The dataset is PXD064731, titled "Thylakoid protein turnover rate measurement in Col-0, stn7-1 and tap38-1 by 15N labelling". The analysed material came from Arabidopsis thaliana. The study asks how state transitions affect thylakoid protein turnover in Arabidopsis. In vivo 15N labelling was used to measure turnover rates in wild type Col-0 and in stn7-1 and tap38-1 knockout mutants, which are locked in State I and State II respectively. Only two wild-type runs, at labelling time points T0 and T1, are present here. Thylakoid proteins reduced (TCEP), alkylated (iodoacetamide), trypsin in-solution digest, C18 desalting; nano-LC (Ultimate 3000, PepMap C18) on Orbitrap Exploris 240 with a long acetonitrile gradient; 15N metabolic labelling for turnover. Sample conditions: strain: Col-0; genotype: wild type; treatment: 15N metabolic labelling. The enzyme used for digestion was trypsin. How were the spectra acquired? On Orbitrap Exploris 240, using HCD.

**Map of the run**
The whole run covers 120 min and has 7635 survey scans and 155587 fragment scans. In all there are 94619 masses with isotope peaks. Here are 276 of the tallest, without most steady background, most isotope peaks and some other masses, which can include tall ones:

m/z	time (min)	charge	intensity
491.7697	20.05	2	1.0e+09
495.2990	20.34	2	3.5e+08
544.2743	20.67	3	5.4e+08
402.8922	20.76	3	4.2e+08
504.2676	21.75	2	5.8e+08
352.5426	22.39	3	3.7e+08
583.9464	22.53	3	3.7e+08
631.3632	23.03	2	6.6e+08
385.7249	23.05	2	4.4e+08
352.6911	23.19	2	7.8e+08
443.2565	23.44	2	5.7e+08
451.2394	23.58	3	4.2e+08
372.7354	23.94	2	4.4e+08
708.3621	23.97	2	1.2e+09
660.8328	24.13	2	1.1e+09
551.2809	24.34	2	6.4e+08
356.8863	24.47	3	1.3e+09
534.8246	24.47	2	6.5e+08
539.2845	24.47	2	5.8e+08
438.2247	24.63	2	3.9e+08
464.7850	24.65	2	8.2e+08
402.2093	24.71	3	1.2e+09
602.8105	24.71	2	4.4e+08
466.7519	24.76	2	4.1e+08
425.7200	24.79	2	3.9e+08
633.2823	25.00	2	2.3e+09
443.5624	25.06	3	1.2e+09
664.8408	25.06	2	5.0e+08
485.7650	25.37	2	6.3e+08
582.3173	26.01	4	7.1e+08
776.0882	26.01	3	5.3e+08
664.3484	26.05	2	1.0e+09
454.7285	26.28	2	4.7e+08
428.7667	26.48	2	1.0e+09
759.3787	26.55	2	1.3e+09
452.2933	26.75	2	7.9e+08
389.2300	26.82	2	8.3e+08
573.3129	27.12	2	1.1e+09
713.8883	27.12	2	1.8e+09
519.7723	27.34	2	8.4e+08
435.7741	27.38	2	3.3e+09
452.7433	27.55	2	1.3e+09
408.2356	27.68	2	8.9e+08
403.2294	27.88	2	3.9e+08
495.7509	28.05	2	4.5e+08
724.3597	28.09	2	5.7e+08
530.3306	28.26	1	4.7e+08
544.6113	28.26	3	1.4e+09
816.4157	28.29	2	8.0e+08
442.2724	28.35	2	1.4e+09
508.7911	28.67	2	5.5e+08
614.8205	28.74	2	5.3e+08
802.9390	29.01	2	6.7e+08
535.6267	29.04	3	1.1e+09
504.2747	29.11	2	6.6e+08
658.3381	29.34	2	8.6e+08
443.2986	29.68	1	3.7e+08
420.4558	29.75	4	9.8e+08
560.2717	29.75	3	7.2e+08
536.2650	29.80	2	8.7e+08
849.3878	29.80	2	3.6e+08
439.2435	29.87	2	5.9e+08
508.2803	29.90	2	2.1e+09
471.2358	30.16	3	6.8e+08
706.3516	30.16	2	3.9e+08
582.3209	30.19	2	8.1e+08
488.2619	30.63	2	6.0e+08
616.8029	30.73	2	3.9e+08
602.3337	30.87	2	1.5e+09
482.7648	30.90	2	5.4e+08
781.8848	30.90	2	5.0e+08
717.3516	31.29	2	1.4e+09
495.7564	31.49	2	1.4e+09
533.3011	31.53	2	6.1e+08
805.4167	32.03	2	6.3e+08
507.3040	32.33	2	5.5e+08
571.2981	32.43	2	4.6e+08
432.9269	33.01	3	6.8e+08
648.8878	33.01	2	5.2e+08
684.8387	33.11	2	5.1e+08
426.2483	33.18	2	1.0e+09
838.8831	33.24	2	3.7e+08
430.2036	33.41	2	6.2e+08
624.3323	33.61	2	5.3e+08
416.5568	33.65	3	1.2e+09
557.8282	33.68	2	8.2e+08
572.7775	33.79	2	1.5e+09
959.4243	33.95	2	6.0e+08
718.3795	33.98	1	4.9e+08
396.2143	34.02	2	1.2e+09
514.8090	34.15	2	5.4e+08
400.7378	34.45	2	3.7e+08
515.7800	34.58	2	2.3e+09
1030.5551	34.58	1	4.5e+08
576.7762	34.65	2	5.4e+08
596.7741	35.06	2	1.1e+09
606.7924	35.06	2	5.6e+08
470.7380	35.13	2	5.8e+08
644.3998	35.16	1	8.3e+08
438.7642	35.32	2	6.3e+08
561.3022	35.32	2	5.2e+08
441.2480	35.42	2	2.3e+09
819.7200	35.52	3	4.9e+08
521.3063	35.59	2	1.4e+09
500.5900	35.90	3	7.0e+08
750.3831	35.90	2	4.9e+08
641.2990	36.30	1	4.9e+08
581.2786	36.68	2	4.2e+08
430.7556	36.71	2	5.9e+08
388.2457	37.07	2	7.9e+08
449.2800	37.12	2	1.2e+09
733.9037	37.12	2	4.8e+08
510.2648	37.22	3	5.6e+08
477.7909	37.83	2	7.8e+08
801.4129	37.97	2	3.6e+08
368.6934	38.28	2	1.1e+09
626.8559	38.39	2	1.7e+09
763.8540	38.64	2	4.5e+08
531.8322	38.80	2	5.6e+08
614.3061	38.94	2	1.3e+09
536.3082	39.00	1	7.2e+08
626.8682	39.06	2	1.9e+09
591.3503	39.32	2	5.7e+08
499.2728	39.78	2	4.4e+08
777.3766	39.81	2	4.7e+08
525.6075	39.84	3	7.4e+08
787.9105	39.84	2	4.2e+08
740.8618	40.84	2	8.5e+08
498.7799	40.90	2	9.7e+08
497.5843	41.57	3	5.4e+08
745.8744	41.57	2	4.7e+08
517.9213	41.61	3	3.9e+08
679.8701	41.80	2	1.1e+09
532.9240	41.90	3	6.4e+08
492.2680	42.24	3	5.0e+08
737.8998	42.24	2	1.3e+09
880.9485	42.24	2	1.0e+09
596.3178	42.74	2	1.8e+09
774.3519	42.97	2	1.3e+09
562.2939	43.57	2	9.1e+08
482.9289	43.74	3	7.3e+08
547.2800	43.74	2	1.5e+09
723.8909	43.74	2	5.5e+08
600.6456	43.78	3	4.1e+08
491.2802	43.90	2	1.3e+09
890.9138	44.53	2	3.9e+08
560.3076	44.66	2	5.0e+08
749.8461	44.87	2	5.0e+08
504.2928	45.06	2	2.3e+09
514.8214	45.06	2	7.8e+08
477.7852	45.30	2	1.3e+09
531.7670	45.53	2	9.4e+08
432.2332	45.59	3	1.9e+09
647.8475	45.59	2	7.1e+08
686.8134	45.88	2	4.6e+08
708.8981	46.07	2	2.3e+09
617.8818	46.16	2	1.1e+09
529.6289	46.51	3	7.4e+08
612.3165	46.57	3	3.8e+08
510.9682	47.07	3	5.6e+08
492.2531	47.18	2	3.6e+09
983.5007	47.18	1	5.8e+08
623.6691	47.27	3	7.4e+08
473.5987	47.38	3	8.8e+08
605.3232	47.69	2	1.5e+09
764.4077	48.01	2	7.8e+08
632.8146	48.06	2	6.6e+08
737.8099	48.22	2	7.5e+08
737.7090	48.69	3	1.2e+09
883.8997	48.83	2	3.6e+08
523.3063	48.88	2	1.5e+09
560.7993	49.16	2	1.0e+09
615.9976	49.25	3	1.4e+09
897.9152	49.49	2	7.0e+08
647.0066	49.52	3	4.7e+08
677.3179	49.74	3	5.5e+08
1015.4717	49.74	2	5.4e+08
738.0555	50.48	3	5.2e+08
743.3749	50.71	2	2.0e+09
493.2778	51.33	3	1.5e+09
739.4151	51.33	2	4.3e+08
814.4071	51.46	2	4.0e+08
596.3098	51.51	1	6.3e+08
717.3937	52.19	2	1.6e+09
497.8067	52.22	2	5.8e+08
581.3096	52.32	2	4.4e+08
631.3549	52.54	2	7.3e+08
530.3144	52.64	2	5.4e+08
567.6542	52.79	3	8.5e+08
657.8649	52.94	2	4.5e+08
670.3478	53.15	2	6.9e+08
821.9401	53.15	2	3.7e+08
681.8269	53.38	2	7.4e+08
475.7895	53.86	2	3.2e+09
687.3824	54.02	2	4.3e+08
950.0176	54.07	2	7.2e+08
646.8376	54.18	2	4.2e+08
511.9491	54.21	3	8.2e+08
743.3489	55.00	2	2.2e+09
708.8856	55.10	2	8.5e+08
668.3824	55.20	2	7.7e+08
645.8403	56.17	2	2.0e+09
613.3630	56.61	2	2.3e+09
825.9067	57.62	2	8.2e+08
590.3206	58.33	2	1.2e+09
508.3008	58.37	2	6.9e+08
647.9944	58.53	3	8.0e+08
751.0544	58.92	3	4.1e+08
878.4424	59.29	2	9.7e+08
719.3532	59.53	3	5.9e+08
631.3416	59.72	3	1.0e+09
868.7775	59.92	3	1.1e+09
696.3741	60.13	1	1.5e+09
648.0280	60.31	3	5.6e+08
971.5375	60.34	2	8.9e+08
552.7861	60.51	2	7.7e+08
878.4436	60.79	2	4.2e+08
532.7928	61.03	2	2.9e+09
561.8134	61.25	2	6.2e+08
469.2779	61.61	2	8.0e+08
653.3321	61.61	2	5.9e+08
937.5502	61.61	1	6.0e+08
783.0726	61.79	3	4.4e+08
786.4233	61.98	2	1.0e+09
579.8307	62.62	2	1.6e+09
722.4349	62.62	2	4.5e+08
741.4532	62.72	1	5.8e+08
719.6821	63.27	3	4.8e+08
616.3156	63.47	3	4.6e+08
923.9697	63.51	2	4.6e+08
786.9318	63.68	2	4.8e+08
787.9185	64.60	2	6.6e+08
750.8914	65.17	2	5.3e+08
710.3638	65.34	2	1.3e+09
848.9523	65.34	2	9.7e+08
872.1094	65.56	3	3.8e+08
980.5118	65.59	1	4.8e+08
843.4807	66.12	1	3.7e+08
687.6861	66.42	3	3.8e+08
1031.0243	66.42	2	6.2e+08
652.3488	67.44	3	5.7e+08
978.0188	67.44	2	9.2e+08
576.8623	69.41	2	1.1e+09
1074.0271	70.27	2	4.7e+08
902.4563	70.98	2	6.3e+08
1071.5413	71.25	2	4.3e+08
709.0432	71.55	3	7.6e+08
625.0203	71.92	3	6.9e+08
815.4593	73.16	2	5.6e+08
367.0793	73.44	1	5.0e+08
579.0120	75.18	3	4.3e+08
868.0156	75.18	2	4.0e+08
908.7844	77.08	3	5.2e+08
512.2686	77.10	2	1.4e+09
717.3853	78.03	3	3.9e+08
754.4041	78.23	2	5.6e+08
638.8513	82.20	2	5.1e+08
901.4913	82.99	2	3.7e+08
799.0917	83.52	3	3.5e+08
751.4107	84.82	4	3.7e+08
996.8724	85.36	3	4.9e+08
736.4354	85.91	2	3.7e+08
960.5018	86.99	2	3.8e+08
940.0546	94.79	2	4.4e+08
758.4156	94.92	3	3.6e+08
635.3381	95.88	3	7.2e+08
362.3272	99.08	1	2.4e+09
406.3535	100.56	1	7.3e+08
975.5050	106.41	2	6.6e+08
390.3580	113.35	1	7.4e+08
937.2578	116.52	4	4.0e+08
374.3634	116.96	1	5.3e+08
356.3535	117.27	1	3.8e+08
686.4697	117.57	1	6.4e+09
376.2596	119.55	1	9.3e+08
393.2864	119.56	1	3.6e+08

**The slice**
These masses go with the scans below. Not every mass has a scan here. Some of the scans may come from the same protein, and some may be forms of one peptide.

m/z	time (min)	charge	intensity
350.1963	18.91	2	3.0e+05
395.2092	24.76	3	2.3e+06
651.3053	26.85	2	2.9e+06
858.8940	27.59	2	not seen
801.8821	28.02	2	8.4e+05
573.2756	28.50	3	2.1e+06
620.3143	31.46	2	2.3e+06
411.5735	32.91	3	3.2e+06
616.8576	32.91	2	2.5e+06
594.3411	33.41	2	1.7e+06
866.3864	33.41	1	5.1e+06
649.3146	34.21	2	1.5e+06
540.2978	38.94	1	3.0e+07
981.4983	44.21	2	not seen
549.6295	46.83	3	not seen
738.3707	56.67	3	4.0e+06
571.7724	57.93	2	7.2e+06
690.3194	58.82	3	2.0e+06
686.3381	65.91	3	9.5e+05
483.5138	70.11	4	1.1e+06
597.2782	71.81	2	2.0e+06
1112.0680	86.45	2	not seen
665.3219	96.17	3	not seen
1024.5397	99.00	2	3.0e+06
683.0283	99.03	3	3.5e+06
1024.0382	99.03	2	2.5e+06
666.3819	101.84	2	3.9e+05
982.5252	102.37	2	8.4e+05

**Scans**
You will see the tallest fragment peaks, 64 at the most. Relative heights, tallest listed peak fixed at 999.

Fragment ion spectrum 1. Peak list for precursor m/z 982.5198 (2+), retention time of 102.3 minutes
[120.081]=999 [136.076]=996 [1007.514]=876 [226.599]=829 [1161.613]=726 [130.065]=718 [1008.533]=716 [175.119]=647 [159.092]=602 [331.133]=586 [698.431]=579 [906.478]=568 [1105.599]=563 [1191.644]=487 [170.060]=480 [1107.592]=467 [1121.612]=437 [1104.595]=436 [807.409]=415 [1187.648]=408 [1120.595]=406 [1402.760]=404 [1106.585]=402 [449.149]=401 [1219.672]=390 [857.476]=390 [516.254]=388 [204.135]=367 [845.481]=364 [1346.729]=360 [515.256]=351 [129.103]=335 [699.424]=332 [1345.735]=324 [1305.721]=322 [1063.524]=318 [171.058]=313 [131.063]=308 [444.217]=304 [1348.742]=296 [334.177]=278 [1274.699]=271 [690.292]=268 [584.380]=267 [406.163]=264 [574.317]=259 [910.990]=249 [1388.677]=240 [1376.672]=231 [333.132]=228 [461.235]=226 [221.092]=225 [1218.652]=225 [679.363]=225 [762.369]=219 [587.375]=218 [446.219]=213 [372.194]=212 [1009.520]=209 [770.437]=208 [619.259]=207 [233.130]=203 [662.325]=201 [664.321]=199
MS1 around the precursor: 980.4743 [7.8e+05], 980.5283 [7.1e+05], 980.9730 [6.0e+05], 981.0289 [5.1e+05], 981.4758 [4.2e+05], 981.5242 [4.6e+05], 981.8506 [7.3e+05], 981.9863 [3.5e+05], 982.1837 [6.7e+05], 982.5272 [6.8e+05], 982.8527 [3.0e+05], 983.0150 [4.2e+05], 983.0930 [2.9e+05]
Marked peaks: 204.135 -> y2, 461.235 -> y4, 574.317 -> y5, 770.437 -> y7, 857.476 -> y8, 372.194 -> b3, 129.103 -> y1-H2O, 444.217 -> y4-NH3, 120.081 -> imm(F)
ID: (pyro)-QFLLGSSFMISPVLEQGK - strong, 90%
Protein: Alpha-xylosidase 1 (XYL1, Q9S7Y7)

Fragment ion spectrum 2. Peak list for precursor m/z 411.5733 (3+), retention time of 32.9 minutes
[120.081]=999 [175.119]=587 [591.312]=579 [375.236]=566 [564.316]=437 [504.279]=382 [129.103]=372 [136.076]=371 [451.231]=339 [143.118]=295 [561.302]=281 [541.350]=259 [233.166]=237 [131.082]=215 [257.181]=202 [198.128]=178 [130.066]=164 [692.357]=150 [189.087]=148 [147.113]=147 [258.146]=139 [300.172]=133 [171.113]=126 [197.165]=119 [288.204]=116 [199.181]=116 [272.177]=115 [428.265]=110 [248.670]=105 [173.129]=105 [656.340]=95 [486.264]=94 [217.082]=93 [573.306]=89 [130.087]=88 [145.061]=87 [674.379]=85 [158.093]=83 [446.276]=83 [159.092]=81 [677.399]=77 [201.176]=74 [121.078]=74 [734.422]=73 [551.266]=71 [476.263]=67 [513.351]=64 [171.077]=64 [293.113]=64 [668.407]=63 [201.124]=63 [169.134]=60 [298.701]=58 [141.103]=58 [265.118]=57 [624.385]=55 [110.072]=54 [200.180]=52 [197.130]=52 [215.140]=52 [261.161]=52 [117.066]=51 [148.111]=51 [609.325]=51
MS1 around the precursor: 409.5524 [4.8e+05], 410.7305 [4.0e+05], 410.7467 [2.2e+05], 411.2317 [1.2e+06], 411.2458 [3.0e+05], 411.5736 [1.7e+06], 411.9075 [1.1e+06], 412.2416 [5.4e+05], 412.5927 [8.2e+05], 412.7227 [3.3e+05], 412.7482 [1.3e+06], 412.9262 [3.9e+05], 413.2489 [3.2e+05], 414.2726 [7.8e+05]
Marked peaks: 175.119 -> y1, 288.204 -> y2, 375.236 -> y3, 504.279 -> y4, 591.312 -> y5, 692.357 -> y6, 428.265 -> b3, 541.350 -> b4, 158.093 -> y1-NH3, 486.264 -> y4-H2O, 573.306 -> y5-H2O, 624.385 -> b5-H2O, 159.092 -> imm(W)
ID: KLWLTSESLR - very strong, 99%
Protein: Probable methyltransferase PMT1 (At3g23300, Q8H118) (or a close relative)

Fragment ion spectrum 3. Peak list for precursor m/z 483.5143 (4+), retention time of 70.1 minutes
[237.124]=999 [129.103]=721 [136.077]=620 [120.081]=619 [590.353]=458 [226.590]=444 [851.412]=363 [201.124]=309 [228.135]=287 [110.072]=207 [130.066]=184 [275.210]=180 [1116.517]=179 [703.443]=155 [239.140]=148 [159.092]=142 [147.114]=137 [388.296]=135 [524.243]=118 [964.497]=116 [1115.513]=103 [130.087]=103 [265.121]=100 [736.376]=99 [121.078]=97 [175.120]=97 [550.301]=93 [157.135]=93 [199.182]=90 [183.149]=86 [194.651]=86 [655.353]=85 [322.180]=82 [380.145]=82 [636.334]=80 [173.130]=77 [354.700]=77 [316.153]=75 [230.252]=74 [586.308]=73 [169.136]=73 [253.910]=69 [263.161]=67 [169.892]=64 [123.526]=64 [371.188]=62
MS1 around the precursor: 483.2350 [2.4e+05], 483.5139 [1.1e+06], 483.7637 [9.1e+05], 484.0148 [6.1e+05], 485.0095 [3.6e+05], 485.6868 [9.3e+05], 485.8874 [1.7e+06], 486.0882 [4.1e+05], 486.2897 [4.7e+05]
Marked peaks: 147.114 -> y1, 275.210 -> y2, 388.296 -> y3, 194.651 -> y3^2, 590.353 -> y5, 703.443 -> y6, 265.121 -> b2, 380.145 -> b3, 1115.513 -> b9, 129.103 -> y1-H2O, 130.087 -> y1-NH3, 550.301 -> y9-H2O^2, 237.124 -> a2, 173.130 -> internal IS-CO, 201.124 -> internal IS, 316.153 -> internal ISD, 110.072 -> imm(H), 136.077 -> imm(Y), 159.092 -> imm(W)
ID: TYDLLHAWDIISDIKK - very strong, 99%
Protein: Probable methyltransferase PMT1 (At3g23300, Q8H118) (or a close relative)

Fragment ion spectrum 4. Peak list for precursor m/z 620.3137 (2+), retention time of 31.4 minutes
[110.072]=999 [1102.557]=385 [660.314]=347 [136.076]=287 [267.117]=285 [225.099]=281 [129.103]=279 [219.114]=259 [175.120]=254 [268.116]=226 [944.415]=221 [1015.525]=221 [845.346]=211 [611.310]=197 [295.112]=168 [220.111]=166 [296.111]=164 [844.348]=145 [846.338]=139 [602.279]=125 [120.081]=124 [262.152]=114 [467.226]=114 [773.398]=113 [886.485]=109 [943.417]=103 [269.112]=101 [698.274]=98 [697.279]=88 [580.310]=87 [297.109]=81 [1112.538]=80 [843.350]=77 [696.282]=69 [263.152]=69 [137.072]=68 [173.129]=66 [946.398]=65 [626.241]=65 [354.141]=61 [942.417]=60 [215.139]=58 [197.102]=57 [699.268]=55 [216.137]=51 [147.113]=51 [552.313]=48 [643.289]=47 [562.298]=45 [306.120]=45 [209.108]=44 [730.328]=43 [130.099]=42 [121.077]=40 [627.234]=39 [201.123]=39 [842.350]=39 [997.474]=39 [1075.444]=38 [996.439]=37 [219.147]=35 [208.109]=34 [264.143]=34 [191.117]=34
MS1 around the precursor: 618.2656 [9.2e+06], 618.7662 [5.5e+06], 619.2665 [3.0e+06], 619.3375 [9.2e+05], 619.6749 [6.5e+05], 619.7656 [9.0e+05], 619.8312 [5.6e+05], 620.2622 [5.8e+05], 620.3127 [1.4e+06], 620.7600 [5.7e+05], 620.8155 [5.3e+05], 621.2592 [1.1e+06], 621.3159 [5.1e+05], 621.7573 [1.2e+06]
Marked peaks: 175.120 -> y1, 660.314 -> y5, 773.398 -> y6, 886.485 -> y7, 1015.525 -> y8, 1102.557 -> y9, 225.099 -> b2, 354.141 -> b3, 467.226 -> b4, 580.310 -> b5, 643.289 -> y5-NH3, 562.298 -> b5-H2O, 197.102 -> a2, 552.313 -> a5, 611.310 -> parent-H2O^2, 110.072 -> imm(H)
ID: HSELIPC(cam)LDR - weak, 50% or HSEIIPC(cam)LDR - weak, 50%
The I/L forms fit the peaks equally well.
Protein: Probable methyltransferase PMT1 (At3g23300, Q8H118) (or a close relative)

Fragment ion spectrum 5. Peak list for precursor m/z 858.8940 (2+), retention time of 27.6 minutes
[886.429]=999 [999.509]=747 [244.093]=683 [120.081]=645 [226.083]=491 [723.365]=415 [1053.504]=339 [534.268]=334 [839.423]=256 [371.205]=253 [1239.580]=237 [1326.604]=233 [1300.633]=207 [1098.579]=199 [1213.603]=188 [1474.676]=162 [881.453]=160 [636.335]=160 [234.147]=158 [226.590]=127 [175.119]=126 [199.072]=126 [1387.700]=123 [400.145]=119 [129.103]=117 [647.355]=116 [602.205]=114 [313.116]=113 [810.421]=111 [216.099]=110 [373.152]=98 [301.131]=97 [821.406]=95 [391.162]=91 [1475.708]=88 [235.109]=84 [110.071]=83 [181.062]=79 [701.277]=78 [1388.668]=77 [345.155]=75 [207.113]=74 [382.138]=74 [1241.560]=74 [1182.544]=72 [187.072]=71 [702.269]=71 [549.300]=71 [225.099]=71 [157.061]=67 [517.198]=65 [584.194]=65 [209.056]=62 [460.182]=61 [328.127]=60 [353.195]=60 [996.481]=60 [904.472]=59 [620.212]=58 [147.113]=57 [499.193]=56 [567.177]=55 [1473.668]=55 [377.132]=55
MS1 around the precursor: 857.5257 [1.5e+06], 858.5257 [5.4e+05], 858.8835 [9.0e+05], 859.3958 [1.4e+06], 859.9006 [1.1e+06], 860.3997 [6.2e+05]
Marked peaks: 147.113 -> y1, 234.147 -> y2, 371.205 -> y3, 534.268 -> y4, 647.355 -> y5, 810.421 -> y6, 881.453 -> y7, 996.481 -> y8, 1053.504 -> y9, 1182.544 -> y10, 1239.580 -> y11, 1326.604 -> y12, 1473.668 -> y13, 244.093 -> b2, 391.162 -> b3, 129.103 -> y1-H2O, 353.195 -> y3-H2O, 226.083 -> b2-H2O, 373.152 -> b3-H2O, 460.182 -> b4-H2O, 216.099 -> a2, 187.072 -> internal GE, 207.113 -> internal FS-CO, 225.099 -> internal HS, 235.109 -> internal FS, 301.131 -> internal YH, 110.071 -> imm(H), 120.081 -> imm(F)
ID: ENFSGEGDAYIYHSK - strong, 90%
Protein: Probable NADH dehydrogenase [ubiquinone] 1 alpha subcomplex subunit 12 (At3g03100, Q9M9M9)

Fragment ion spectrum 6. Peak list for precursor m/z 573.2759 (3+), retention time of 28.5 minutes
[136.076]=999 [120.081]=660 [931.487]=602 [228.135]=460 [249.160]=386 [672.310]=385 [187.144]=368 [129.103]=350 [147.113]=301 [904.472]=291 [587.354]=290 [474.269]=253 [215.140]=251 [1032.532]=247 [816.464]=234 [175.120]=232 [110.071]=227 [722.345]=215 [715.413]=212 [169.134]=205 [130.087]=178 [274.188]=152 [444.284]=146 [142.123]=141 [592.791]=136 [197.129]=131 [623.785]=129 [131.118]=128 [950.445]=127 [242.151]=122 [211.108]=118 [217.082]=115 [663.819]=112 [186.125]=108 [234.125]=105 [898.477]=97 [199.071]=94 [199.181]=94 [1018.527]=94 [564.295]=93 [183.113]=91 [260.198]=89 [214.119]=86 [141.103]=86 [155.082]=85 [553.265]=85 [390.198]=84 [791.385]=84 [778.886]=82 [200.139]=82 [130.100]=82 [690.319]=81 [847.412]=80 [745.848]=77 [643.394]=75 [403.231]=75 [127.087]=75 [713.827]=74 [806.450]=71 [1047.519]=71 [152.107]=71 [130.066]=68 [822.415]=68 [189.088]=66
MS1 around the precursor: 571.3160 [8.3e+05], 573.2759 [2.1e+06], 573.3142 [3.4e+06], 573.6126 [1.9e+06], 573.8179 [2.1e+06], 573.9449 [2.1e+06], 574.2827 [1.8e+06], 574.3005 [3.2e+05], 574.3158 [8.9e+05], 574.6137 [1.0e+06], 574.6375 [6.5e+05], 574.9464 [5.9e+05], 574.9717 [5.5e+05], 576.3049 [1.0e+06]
Marked peaks: 147.113 -> y1, 390.198 -> y4, 553.265 -> y5, 690.319 -> y6, 623.785 -> y12^2, 672.310 -> y13^2, 745.848 -> y14^2, 228.135 -> b2, 129.103 -> y1-H2O, 130.087 -> y1-NH3, 211.108 -> b2-NH3, 200.139 -> a2, 110.071 -> imm(H), 120.081 -> imm(F), 136.076 -> imm(Y)
ID: INFPGGGTHFHYGADK - strong, 90%
Protein: Probable methyltransferase PMT1 (At3g23300, Q8H118) (or a close relative)
Likely interfering peptide: LTDTQLAEVR/2 at m/z 573.31, with 175.120 -> y1, 215.140 -> b2, 274.188 -> y2, 403.231 -> y3, 474.269 -> y4, 587.354 -> y5, 715.413 -> y6, 816.464 -> y7, 931.487 -> y8, 1032.532 -> y9

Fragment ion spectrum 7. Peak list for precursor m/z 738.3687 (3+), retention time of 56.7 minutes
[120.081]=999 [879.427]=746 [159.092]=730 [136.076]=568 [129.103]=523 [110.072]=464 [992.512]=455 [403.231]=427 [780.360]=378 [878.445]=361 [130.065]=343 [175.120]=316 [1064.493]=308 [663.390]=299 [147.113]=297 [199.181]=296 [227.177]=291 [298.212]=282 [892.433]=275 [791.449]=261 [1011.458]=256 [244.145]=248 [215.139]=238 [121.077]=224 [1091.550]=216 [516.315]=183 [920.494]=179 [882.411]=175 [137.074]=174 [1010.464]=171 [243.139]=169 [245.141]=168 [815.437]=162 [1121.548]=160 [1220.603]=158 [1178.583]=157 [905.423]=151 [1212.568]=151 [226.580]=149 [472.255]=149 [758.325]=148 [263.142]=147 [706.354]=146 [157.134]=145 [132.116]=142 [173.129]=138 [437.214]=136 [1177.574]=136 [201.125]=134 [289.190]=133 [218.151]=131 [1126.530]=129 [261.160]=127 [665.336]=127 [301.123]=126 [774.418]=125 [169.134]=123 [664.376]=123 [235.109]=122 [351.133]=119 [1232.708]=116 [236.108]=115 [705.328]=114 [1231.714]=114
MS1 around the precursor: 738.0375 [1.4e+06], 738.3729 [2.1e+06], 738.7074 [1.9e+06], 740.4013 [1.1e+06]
Marked peaks: 175.120 -> y1, 706.354 -> y6, 892.433 -> y7, 1126.530 -> y9, 1010.464 -> b16-H2O^2, 120.081 -> imm(F), 159.092 -> imm(W)
ID: KNWPVFWQSFWNSSDKR as its M+1 isotope - weak, 45% or FLKTYMSYSGEKPSDTMVK as its M+1 isotope - very weak, 5%
The fragments do not clearly separate these candidates.
Protein: Protein PAM68, chloroplastic (PAM68, O49668), if the peptide is right

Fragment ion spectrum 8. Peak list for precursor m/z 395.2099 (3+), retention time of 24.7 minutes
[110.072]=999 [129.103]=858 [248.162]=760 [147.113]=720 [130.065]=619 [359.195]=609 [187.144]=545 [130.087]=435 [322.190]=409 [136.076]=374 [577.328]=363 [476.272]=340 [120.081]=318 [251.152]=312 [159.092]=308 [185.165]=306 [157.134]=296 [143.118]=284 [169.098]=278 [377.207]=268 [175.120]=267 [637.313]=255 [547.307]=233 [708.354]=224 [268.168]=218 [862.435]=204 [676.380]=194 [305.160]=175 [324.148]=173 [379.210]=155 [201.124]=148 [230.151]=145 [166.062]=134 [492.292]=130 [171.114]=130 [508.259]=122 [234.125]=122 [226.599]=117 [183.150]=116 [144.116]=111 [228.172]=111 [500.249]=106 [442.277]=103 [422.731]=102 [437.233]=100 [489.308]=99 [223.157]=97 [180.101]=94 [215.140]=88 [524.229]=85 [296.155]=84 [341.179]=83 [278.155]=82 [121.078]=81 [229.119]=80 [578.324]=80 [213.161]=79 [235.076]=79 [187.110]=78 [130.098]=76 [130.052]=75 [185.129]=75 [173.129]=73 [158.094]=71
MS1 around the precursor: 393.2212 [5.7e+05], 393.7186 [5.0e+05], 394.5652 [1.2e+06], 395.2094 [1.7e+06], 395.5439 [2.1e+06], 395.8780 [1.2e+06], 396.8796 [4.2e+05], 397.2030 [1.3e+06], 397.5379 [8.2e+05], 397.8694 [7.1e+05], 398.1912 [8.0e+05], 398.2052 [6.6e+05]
Marked peaks: 147.113 -> y1, 248.162 -> y2, 377.207 -> y3, 476.272 -> y4, 547.307 -> y5, 862.435 -> y7, 500.249 -> y8^2, 185.129 -> b2, 322.190 -> b3, 637.313 -> b5, 708.354 -> b6, 129.103 -> y1-H2O, 130.087 -> y1-NH3, 230.151 -> y2-H2O, 359.195 -> y3-H2O, 180.101 -> y3-H2O^2, 157.134 -> a2, 143.118 -> internal AV-CO, 171.114 -> internal AV, 201.124 -> internal VE-CO, 223.157 -> internal LH-CO, 229.119 -> internal VE, 251.152 -> internal LH, 324.148 -> internal HW, 437.233 -> internal LHW, 524.229 -> internal HWEA, 110.072 -> imm(H), 159.092 -> imm(W)
ID: ALHWEAVETK - very strong, 99%
Protein: Probable methyltransferase PMT1 (At3g23300, Q8H118)

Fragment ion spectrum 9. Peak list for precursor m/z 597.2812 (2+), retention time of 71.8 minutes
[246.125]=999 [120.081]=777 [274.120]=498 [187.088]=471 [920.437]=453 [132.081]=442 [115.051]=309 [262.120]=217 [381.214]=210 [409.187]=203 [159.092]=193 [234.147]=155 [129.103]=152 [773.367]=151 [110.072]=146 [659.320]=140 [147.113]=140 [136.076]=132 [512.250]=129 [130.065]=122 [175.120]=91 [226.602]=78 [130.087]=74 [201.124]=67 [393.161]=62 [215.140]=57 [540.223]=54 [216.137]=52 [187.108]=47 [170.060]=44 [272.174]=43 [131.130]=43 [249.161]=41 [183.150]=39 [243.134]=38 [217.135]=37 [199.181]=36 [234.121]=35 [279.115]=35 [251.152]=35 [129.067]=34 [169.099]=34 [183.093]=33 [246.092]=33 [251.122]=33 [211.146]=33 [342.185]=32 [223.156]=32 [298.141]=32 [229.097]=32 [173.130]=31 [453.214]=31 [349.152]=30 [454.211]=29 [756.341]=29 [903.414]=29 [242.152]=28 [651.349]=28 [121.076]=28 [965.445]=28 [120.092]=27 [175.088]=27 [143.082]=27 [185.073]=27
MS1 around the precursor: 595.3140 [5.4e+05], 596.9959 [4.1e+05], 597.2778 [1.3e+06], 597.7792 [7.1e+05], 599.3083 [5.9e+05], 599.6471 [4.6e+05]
Marked peaks: 147.113 -> y1, 234.147 -> y2, 381.214 -> y3, 512.250 -> y4, 659.320 -> y5, 773.367 -> y6, 920.437 -> y7, 274.120 -> b2, 129.103 -> y1-H2O, 130.087 -> y1-NH3, 216.137 -> y2-H2O, 756.341 -> y6-NH3, 903.414 -> y7-NH3, 246.125 -> a2, 251.122 -> internal FM-CO, 262.120 -> internal FN, 279.115 -> internal FM, 393.161 -> internal NFM, 409.187 -> internal FNF, 120.081 -> imm(F), 159.092 -> imm(W)
ID: SWFNFMFSK - very strong, 99%
Protein: Acetyl-coenzyme A carboxylase carboxyl transferase subunit beta, chloroplastic (accD, P56765)

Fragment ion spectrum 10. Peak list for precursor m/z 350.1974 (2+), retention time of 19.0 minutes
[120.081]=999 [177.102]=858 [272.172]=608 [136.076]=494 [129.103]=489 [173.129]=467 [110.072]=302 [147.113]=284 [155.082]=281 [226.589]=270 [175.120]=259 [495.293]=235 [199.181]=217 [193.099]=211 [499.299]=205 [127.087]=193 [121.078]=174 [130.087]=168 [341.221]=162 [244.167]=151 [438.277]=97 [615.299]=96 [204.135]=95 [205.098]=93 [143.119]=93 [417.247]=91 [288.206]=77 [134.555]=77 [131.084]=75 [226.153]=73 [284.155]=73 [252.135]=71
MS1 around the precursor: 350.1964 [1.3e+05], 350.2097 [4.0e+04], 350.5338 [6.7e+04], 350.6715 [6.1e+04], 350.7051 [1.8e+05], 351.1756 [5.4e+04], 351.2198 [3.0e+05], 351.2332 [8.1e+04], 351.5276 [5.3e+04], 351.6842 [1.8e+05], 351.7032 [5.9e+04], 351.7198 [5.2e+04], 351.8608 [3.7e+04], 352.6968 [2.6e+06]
Marked peaks: 147.113 -> y1, 244.167 -> y2, 341.221 -> y3, 438.277 -> y4, 495.293 -> y5, 205.098 -> b2, 129.103 -> y1-H2O, 130.087 -> y1-NH3, 177.102 -> a2, 252.135 -> internal GPP, 120.081 -> imm(F)
ID: GFGPPPK - very strong, 99%
Protein: Protein PAM68, chloroplastic (PAM68, O49668) (or a close relative)

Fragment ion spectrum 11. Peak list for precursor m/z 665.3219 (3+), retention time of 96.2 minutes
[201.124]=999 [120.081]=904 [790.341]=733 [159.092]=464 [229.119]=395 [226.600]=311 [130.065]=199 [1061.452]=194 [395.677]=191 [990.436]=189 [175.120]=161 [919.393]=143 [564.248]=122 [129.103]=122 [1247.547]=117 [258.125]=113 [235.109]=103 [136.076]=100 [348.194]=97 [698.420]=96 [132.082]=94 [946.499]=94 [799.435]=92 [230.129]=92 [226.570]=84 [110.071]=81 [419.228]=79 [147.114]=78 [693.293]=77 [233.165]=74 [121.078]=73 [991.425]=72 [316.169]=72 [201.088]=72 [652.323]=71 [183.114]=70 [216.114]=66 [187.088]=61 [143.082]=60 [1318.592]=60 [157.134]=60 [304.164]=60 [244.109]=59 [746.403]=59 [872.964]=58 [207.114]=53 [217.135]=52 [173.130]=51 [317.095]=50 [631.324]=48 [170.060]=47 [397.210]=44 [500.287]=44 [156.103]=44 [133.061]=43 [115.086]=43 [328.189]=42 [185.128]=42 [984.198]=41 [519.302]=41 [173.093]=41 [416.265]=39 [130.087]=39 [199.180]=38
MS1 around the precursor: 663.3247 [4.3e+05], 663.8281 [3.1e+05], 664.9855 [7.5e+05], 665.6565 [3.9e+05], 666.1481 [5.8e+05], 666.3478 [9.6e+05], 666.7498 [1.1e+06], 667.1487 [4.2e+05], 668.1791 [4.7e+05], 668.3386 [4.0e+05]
Marked peaks: 175.120 -> y1, 304.164 -> y2, 564.248 -> y4, 693.293 -> y5, 790.341 -> y6, 395.677 -> y6^2, 919.393 -> y7, 990.436 -> y8, 1061.452 -> y9, 1247.547 -> y10, 1318.592 -> y11, 229.119 -> b2, 328.189 -> b3, 746.403 -> b7, 397.210 -> b4-H2O, 201.124 -> a2, 115.086 -> internal AA-CO, 143.082 -> internal AA, 157.134 -> internal LA-CO, 173.093 -> internal AE-CO, 185.128 -> internal LA, 201.088 -> internal AE, 207.114 -> internal SF-CO, 230.129 -> internal AW-CO, 235.109 -> internal SF, 258.125 -> internal AW, 348.194 -> internal SFL, 120.081 -> imm(F), 159.092 -> imm(W)
ID: DIVSFLAWAAEPEMEER as its M+1 isotope - very strong, 99%
Protein: Cytochrome c1 1, heme protein, mitochondrial (CYC1-1, Q9LK29)

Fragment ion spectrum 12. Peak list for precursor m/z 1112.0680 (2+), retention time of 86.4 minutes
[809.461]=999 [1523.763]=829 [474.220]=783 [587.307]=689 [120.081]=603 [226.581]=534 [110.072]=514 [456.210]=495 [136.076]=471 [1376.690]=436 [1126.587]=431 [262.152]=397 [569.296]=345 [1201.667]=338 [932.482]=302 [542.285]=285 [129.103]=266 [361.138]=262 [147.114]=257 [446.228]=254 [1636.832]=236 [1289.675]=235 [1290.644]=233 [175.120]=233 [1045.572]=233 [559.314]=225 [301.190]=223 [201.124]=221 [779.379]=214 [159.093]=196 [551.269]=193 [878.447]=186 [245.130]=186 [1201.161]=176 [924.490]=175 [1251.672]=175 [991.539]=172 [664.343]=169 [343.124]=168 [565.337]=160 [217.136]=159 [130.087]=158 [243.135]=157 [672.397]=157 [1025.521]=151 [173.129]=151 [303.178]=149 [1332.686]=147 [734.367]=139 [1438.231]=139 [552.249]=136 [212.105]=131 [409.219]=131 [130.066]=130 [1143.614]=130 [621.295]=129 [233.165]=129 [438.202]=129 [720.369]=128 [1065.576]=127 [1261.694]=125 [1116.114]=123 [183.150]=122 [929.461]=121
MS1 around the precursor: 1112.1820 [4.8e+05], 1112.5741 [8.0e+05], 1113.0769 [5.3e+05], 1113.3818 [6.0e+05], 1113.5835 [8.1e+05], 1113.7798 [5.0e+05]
Marked peaks: 147.114 -> y1, 565.337 -> y5, 809.461 -> y7, 924.490 -> y8, 1126.587 -> y10, 1376.690 -> y12, 1523.763 -> y13, 1636.832 -> y14, 201.124 -> b2, 474.220 -> b5, 587.307 -> b6, 129.103 -> y1-H2O, 130.087 -> y1-NH3, 456.210 -> b5-H2O, 569.296 -> b6-H2O, 173.129 -> a2, 446.228 -> a5, 559.314 -> a6, 217.136 -> internal PF-CO, 243.135 -> internal EL, 245.130 -> internal PF, 361.138 -> internal SGSE, 120.081 -> imm(F), 136.076 -> imm(Y)
ID: ISGSELIFSYTTDPFTFAVK - very strong, 99%
Protein: Alpha-xylosidase 1 (XYL1, Q9S7Y7)

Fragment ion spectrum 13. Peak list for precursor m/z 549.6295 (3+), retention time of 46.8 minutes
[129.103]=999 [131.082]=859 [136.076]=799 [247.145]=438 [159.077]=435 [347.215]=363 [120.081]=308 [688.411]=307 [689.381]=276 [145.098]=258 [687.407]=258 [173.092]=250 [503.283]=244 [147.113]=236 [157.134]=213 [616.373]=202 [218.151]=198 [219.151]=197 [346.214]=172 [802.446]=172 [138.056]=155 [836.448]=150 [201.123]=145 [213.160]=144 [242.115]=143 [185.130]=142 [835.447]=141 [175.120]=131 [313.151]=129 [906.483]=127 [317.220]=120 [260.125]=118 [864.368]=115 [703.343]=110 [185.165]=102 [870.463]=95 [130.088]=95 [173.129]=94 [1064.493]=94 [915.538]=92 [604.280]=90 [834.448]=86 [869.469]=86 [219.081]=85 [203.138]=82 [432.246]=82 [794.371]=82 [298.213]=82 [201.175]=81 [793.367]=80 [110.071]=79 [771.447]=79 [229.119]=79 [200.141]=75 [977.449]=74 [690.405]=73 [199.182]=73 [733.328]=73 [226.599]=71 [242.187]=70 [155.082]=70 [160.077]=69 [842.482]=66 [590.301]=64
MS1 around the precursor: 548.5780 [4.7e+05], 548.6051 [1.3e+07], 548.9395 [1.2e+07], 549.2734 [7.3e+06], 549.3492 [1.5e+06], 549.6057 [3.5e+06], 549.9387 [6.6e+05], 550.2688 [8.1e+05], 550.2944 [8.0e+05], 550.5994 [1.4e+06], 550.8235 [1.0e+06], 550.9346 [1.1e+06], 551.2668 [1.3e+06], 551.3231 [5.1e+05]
Marked peaks: 175.120 -> y1, 604.280 -> y4, 733.328 -> y5, 864.368 -> y6, 977.449 -> y7, 1064.493 -> y8, 703.343 -> y11^2, 242.187 -> b2, 110.071 -> imm(H), 136.076 -> imm(Y)
ID: LKLDLSLMEHYER - strong, 90%
Protein: Probable methyltransferase PMT1 (At3g23300, Q8H118) (or a close relative)

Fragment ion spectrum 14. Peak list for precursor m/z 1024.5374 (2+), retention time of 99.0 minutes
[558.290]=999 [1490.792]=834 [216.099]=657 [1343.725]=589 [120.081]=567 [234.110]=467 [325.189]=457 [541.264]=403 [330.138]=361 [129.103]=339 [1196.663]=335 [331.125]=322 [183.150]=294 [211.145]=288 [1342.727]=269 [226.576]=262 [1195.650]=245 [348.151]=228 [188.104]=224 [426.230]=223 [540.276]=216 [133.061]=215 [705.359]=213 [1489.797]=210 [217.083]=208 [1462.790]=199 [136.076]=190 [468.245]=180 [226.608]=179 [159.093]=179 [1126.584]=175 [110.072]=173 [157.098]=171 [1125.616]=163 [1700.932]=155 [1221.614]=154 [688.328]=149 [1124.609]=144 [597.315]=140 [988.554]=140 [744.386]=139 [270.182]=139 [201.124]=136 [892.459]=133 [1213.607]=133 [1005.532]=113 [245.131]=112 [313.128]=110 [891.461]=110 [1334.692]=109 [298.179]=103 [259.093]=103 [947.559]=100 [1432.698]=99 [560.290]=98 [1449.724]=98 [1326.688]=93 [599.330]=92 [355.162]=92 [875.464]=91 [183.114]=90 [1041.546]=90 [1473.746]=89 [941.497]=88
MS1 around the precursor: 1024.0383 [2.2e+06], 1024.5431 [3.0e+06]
Marked peaks: 133.061 -> y1, 234.110 -> y2, 348.151 -> y3, 558.290 -> y5, 705.359 -> y6, 1449.724 -> y12, 157.098 -> b2, 270.182 -> b3, 599.330 -> b6, 875.464 -> b8, 988.554 -> b9, 1125.616 -> b10, 1343.725 -> b12, 1490.792 -> b13, 1700.932 -> b15, 216.099 -> y2-H2O, 217.083 -> y2-NH3, 330.138 -> y3-H2O, 331.125 -> y3-NH3, 540.276 -> y5-H2O, 541.264 -> y5-NH3, 688.328 -> y6-NH3, 1432.698 -> y12-NH3, 468.245 -> b5-H2O, 1326.688 -> b12-NH3, 1473.746 -> b13-NH3, 129.103 -> a2, 183.114 -> internal LS-H2O, 183.150 -> internal PL-CO, 201.124 -> internal LS, 211.145 -> internal PL, 245.131 -> internal FP, 325.189 -> internal PLN, 110.072 -> imm(H), 120.081 -> imm(F)
ID: GVLSELFQ(deam)LHAFFPLNTN - strong, 95%
Protein: Acetyl-coenzyme A carboxylase carboxyl transferase subunit beta, chloroplastic (accD, P56765)

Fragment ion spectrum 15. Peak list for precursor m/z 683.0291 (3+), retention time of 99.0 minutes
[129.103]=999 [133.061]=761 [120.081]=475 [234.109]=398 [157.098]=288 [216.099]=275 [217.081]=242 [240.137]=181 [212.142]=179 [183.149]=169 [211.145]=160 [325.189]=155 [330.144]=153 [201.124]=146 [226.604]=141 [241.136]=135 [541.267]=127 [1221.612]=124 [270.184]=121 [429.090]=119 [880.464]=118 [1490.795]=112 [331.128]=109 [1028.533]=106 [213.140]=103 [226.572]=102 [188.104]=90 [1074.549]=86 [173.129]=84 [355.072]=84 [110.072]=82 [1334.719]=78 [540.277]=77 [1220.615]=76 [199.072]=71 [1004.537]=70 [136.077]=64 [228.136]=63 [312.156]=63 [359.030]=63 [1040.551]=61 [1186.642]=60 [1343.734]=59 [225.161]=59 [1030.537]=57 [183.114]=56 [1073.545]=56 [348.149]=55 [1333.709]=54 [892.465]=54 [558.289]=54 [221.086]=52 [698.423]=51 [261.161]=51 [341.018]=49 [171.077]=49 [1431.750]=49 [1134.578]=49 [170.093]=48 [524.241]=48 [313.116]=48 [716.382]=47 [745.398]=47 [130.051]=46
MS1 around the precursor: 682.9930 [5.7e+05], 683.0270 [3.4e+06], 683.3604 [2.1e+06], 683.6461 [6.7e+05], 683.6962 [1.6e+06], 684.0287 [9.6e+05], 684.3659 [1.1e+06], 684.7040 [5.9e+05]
Against scan 14, this peptide measures about 0.99 Da lighter. Recurring here: that scan's b2, b3, y1, y2, y3 and y5.
Marked peaks: 133.061 -> y1, 234.109 -> y2, 348.149 -> y3, 558.289 -> y5, 157.098 -> b2, 270.184 -> b3, 745.398 -> b13^2, 216.099 -> y2-H2O, 217.081 -> y2-NH3, 330.144 -> y3-H2O, 331.128 -> y3-NH3, 540.277 -> y5-H2O, 541.267 -> y5-NH3, 129.103 -> a2, 173.129 -> internal LS-CO, 183.114 -> internal LS-H2O, 183.149 -> internal PL-CO, 201.124 -> internal LS, 211.145 -> internal PL, 228.136 -> internal LN, 261.161 -> internal LF, 325.189 -> internal PLN, 110.072 -> imm(H), 120.081 -> imm(F)
ID: GVLSELFQLHAFFPLNTN - strong, 90%
Protein: Acetyl-coenzyme A carboxylase carboxyl transferase subunit beta, chloroplastic (accD, P56765)

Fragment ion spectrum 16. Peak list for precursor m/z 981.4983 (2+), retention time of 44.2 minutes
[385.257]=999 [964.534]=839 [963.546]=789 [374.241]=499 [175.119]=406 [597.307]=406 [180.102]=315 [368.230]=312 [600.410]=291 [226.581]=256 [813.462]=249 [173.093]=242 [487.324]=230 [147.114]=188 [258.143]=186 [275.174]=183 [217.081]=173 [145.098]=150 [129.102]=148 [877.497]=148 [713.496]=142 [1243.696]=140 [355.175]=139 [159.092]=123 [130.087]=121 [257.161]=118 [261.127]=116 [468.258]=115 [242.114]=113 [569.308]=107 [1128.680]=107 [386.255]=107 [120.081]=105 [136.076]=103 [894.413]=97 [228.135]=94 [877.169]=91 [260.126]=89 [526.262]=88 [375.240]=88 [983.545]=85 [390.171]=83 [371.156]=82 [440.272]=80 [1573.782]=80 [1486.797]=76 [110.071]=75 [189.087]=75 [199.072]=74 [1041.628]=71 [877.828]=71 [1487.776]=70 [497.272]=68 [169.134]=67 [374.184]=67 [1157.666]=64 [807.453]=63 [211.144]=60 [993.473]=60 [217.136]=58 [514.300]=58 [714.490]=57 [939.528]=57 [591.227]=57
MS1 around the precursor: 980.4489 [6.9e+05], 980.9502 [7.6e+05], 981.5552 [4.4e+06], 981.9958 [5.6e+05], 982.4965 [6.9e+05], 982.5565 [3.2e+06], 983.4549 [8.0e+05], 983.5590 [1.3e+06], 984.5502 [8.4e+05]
Marked peaks: 147.114 -> y1, 275.174 -> y2, 374.241 -> y3, 487.324 -> y4, 600.410 -> y5, 713.496 -> y6, 1041.628 -> y9, 1128.680 -> y10, 1243.696 -> y11, 1486.797 -> y13, 173.093 -> b2, 260.126 -> b3, 591.227 -> b6, 129.102 -> y1-H2O, 130.087 -> y1-NH3, 257.161 -> y2-H2O, 258.143 -> y2-NH3, 242.114 -> b3-H2O, 371.156 -> b4-H2O, 145.098 -> a2
ID: TASESDQDSDNVILIVQK - very strong, 99%
Protein: Probable methyltransferase PMT1 (At3g23300, Q8H118)

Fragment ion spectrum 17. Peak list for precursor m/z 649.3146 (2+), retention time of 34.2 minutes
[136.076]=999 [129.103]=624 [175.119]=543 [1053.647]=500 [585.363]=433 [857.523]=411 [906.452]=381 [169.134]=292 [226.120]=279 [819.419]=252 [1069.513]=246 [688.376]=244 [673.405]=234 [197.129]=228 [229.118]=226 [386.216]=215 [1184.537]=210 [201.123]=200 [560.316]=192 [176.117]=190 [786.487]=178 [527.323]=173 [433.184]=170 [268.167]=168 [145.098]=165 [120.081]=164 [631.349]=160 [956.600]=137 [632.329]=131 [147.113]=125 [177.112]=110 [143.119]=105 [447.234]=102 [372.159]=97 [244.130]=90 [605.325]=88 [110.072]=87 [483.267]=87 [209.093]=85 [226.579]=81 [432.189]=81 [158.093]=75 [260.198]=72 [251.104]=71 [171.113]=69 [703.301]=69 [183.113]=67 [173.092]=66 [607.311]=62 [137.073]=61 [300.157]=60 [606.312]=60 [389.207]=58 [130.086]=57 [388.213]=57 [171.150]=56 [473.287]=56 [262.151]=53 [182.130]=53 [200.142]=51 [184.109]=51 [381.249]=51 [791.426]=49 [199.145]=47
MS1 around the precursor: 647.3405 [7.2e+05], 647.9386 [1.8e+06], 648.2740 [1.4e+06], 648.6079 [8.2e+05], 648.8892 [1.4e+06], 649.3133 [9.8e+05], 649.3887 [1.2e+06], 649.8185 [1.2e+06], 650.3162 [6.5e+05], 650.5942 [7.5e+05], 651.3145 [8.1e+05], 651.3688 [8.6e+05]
Marked peaks: 175.119 -> y1, 262.151 -> y2, 447.234 -> y4, 560.316 -> y5, 688.376 -> y6, 819.419 -> y7, 906.452 -> y8, 1069.513 -> y9, 1184.537 -> y10, 229.118 -> b2, 158.093 -> y1-NH3, 201.123 -> a2, 136.076 -> imm(Y)
ID: IDYSMQLNASR - very strong, 99%
Protein: V-type proton ATPase subunit E1 (VHA-E1, Q39258) (or a close relative)

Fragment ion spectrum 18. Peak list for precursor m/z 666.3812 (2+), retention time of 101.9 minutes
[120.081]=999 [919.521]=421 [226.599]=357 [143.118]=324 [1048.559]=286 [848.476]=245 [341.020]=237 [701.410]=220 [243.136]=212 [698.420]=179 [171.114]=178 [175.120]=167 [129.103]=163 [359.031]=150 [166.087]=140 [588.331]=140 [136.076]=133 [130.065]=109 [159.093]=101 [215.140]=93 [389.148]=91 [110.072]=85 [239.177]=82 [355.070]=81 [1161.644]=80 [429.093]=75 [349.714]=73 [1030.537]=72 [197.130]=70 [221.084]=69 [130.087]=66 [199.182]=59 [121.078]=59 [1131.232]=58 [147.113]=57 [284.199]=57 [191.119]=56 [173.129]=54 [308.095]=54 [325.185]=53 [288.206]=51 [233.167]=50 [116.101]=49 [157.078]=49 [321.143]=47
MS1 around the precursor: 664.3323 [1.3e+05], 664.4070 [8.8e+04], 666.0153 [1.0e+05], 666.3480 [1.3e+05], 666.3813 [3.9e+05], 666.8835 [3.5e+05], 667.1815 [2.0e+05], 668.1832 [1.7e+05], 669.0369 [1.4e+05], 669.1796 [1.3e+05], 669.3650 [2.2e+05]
Marked peaks: 175.120 -> y1, 288.206 -> y2, 588.331 -> y4, 701.410 -> y5, 848.476 -> y6, 919.521 -> y7, 1048.559 -> y8, 1161.644 -> y9, 171.114 -> b2, 284.199 -> b3, 1030.537 -> y8-H2O, 143.118 -> a2, 215.140 -> internal LE-CO, 243.136 -> internal LE, 120.081 -> imm(F), 159.093 -> imm(W)
ID: GLLEAFLNWLR - very strong, 99%
Protein: ADP-ribosylation factor-like protein 8a (ARL8A, Q8VY57)

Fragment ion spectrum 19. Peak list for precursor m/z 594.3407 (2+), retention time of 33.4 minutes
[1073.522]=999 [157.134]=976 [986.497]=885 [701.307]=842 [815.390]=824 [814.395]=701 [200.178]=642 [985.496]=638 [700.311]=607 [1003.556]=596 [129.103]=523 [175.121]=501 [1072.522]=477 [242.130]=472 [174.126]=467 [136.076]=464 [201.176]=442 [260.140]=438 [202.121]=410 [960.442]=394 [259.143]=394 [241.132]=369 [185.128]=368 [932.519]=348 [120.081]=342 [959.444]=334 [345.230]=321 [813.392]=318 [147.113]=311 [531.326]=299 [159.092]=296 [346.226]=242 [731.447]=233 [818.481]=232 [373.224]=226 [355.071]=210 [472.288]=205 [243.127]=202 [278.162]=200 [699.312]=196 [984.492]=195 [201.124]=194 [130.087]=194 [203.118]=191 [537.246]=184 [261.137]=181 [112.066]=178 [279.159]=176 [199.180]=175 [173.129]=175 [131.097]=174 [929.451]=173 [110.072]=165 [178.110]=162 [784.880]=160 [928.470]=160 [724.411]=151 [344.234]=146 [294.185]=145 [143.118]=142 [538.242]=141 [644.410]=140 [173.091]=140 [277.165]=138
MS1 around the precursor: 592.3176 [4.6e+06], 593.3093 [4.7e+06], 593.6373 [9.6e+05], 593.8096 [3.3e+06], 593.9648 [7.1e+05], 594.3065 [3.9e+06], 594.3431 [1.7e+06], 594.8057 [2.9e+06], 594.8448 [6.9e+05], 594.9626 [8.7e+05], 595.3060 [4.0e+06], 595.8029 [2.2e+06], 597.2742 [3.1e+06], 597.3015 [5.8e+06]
Marked peaks: 175.121 -> y1, 531.326 -> y5, 644.410 -> y6, 731.447 -> y7, 818.481 -> y8, 932.519 -> y9, 1003.556 -> y10, 185.128 -> b2, 157.134 -> a2
ID: AIANSSIGVSLR - very strong, 99%
Protein: Chlorophyll a-b binding protein 7, chloroplastic (LHCB7, Q9C9K1)

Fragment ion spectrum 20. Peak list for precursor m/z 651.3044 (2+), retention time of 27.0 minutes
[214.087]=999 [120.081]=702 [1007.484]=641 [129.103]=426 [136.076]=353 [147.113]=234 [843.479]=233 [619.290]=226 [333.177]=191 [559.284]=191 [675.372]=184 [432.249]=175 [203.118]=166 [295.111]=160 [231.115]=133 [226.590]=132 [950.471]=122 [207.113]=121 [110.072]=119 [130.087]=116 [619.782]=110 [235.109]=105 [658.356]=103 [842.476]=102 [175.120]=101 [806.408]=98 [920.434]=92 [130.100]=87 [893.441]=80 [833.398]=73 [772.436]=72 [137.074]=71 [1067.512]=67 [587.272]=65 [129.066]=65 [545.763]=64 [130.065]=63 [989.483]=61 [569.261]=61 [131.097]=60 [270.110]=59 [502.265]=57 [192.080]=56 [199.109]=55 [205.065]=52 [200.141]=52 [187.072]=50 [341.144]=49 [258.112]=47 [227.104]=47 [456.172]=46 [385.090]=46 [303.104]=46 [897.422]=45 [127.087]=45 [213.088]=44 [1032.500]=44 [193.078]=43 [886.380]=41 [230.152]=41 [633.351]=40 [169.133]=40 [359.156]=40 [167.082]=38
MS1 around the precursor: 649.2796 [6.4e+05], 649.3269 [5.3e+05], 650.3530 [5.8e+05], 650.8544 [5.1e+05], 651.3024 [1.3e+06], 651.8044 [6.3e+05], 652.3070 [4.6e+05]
Marked peaks: 147.113 -> y1, 333.177 -> y3, 432.249 -> y4, 675.372 -> y7, 806.408 -> y8, 893.441 -> y9, 950.471 -> y10, 1007.484 -> y11, 295.111 -> b2, 129.103 -> y1-H2O, 130.087 -> y1-NH3, 989.483 -> y11-H2O, 231.115 -> b2-CH4SO, 120.081 -> imm(F)
ID: FM(ox)GGSMGSVVGEK - very strong, 99%
Protein: Acetyl-coenzyme A carboxylase carboxyl transferase subunit beta, chloroplastic (accD, P56765)

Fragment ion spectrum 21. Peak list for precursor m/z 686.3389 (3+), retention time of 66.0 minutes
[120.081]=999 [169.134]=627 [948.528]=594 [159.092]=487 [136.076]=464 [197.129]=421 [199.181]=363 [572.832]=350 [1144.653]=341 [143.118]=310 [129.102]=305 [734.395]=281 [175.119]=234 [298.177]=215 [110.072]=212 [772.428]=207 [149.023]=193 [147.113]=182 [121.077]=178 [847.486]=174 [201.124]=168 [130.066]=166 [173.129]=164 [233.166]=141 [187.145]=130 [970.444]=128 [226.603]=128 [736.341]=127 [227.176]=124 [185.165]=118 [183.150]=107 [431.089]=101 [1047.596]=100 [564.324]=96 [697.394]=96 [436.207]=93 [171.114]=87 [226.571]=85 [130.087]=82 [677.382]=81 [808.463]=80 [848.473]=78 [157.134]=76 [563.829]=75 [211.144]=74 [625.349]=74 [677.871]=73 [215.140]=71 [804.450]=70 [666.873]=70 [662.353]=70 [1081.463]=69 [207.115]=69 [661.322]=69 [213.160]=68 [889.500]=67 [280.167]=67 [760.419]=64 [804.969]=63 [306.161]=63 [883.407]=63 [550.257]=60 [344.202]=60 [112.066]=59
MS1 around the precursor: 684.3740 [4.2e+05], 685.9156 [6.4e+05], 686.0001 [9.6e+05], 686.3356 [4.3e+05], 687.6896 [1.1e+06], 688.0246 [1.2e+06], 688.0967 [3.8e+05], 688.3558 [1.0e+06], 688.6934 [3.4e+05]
Marked peaks: 147.113 -> y1, 436.207 -> y4, 550.257 -> y5, 736.341 -> y6, 883.407 -> y7, 970.444 -> y8, 625.349 -> b5, 772.428 -> b6, 129.102 -> y1-H2O, 130.087 -> y1-NH3, 1081.463 -> y9-NH3, 344.202 -> internal PVF, 120.081 -> imm(F), 159.092 -> imm(W)
ID: KNWPVFWQSFWNSSDK as its M+1 isotope - moderate, 80%
Protein: Protein PAM68, chloroplastic (PAM68, O49668), if the peptide is right

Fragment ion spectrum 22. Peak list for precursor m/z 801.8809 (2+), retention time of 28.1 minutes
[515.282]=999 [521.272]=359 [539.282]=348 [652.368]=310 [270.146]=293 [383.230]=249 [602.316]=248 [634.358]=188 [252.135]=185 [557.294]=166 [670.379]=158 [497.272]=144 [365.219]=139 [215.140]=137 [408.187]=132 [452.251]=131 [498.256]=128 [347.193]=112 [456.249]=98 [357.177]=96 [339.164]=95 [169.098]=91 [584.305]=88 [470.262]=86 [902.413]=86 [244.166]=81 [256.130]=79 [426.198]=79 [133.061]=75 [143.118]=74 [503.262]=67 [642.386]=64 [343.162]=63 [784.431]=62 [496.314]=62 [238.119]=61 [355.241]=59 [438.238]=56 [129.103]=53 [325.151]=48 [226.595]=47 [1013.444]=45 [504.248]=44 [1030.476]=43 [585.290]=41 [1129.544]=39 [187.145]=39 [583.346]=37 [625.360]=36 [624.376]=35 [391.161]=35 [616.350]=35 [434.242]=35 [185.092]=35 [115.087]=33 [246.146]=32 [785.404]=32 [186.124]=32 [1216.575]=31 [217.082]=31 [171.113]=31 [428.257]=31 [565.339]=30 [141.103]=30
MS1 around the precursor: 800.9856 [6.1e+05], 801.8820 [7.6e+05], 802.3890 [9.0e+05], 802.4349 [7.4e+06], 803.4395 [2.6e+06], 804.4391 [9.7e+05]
Marked peaks: 244.166 -> y2, 902.413 -> y8, 1030.476 -> y9, 1129.544 -> y10, 1216.575 -> y11, 171.113 -> b2, 129.103 -> y1-H2O, 1013.444 -> y9-NH3, 143.118 -> a2
ID: GIDTSVQGEDEVEPK - strong, 90%
Protein: Eukaryotic translation initiation factor 5B (AT9943_LOCUS5686, A0A7G2E3E1)

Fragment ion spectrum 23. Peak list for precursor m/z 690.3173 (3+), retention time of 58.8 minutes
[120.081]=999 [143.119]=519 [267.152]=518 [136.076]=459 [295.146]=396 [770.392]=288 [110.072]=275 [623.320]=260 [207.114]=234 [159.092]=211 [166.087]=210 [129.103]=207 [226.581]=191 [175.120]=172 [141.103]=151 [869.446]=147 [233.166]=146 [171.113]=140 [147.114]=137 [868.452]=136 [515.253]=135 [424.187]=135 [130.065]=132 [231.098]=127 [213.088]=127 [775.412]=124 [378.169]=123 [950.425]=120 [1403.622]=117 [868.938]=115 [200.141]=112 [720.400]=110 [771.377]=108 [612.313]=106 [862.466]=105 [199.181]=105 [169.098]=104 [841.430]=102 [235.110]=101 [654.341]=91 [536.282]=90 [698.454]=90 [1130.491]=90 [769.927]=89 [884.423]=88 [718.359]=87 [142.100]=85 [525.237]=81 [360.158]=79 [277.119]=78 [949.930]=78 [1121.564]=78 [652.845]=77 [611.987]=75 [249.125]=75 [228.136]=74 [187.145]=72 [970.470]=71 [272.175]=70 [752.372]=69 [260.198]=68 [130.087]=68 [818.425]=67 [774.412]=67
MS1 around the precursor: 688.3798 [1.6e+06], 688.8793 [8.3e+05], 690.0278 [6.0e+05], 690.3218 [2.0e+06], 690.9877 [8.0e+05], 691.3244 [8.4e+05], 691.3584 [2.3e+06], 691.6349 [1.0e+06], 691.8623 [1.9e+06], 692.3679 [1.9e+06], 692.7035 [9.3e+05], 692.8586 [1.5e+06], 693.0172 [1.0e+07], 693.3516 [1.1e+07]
Marked peaks: 175.120 -> y1, 272.175 -> y2, 536.282 -> y4, 623.320 -> y5, 770.392 -> y6, 841.430 -> y7, 970.470 -> y8, 1130.491 -> y9, 1403.622 -> y11, 884.423 -> y15^2, 949.930 -> y16^2, 171.113 -> b2, 752.372 -> y6-H2O, 143.119 -> a2, 207.114 -> internal FS-CO, 228.136 -> internal GAV, 235.110 -> internal FS, 110.072 -> imm(H), 120.081 -> imm(F), 136.076 -> imm(Y), 159.092 -> imm(W), 950.425 -> y16^2 13C
ID: GLMGAVHSWC(cam)EAFSTYPR - very strong, 99%
Protein: Probable methyltransferase PMT1 (At3g23300, Q8H118) (or a close relative)

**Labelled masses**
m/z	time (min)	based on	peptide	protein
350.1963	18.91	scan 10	GFGPPPK	PAM68 (or a close relative)
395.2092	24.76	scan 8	ALHWEAVETK	At3g23300
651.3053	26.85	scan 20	FM(ox)GGSMGSVVGEK	accD
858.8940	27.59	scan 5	ENFSGEGDAYIYHSK	At3g03100
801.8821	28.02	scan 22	GIDTSVQGEDEVEPK	Eukaryotic translation initiation factor 5B (A0A7G2E3E1)
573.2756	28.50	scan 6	INFPGGGTHFHYGADK	At3g23300 (or a close relative)
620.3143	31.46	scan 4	HSELIPC(cam)LDR (I or L uncertain)	At3g23300 (or a close relative)
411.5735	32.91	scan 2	KLWLTSESLR	At3g23300 (or a close relative)
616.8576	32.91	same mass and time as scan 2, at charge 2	KLWLTSESLR	At3g23300 (or a close relative)
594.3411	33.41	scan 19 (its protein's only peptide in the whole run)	AIANSSIGVSLR	LHCB7 (rests on one peptide)
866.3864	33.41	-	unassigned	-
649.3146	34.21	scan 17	IDYSMQLNASR	VHA-E1 (or a close relative)
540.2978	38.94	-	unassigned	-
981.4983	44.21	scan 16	TASESDQDSDNVILIVQK	At3g23300
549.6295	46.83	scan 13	LKLDLSLMEHYER	At3g23300 (or a close relative)
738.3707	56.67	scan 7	KNWPVFWQSFWNSSDKR as its M+1 isotope (only a guess)	PAM68, if the peptide is right
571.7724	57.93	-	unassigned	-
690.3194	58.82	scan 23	GLMGAVHSWC(cam)EAFSTYPR	At3g23300 (or a close relative)
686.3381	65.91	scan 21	KNWPVFWQSFWNSSDK as its M+1 isotope (uncertain)	PAM68, if the peptide is right
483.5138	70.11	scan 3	TYDLLHAWDIISDIKK	At3g23300 (or a close relative)
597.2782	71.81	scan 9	SWFNFMFSK	accD
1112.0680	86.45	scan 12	ISGSELIFSYTTDPFTFAVK	XYL1
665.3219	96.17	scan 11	DIVSFLAWAAEPEMEER as its M+1 isotope	CYC1-1
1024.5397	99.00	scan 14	GVLSELFQ(deam)LHAFFPLNTN	accD
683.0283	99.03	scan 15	GVLSELFQLHAFFPLNTN	accD
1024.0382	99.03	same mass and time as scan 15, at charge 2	GVLSELFQLHAFFPLNTN	accD
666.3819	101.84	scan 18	GLLEAFLNWLR	ARL8A
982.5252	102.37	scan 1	(pyro)-QFLLGSSFMISPVLEQGK	XYL1

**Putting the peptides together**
- Scans 1 and 12: 2 peptides of Alpha-xylosidase 1 (XYL1, Q9S7Y7). These scans cover residues 124-143 and 689-706 of its 915 residues.
- Scans 2, 3, 4, 6, 8, 13, 16 and 23: 8 peptides of Probable methyltransferase PMT1 (At3g23300, Q8H118). These scans cover residues 86-95, 103-115, 174-189, 498-531 and 571-608 of its 611 residues. 6 of the peptides could also come from a close relative.
- Scans 9, 14, 15 and 20: 3 peptides of Acetyl-coenzyme A carboxylase carboxyl transferase subunit beta, chloroplastic (accD, P56765). These scans cover residues 4-12, 331-343 and 471-488 of its 488 residues.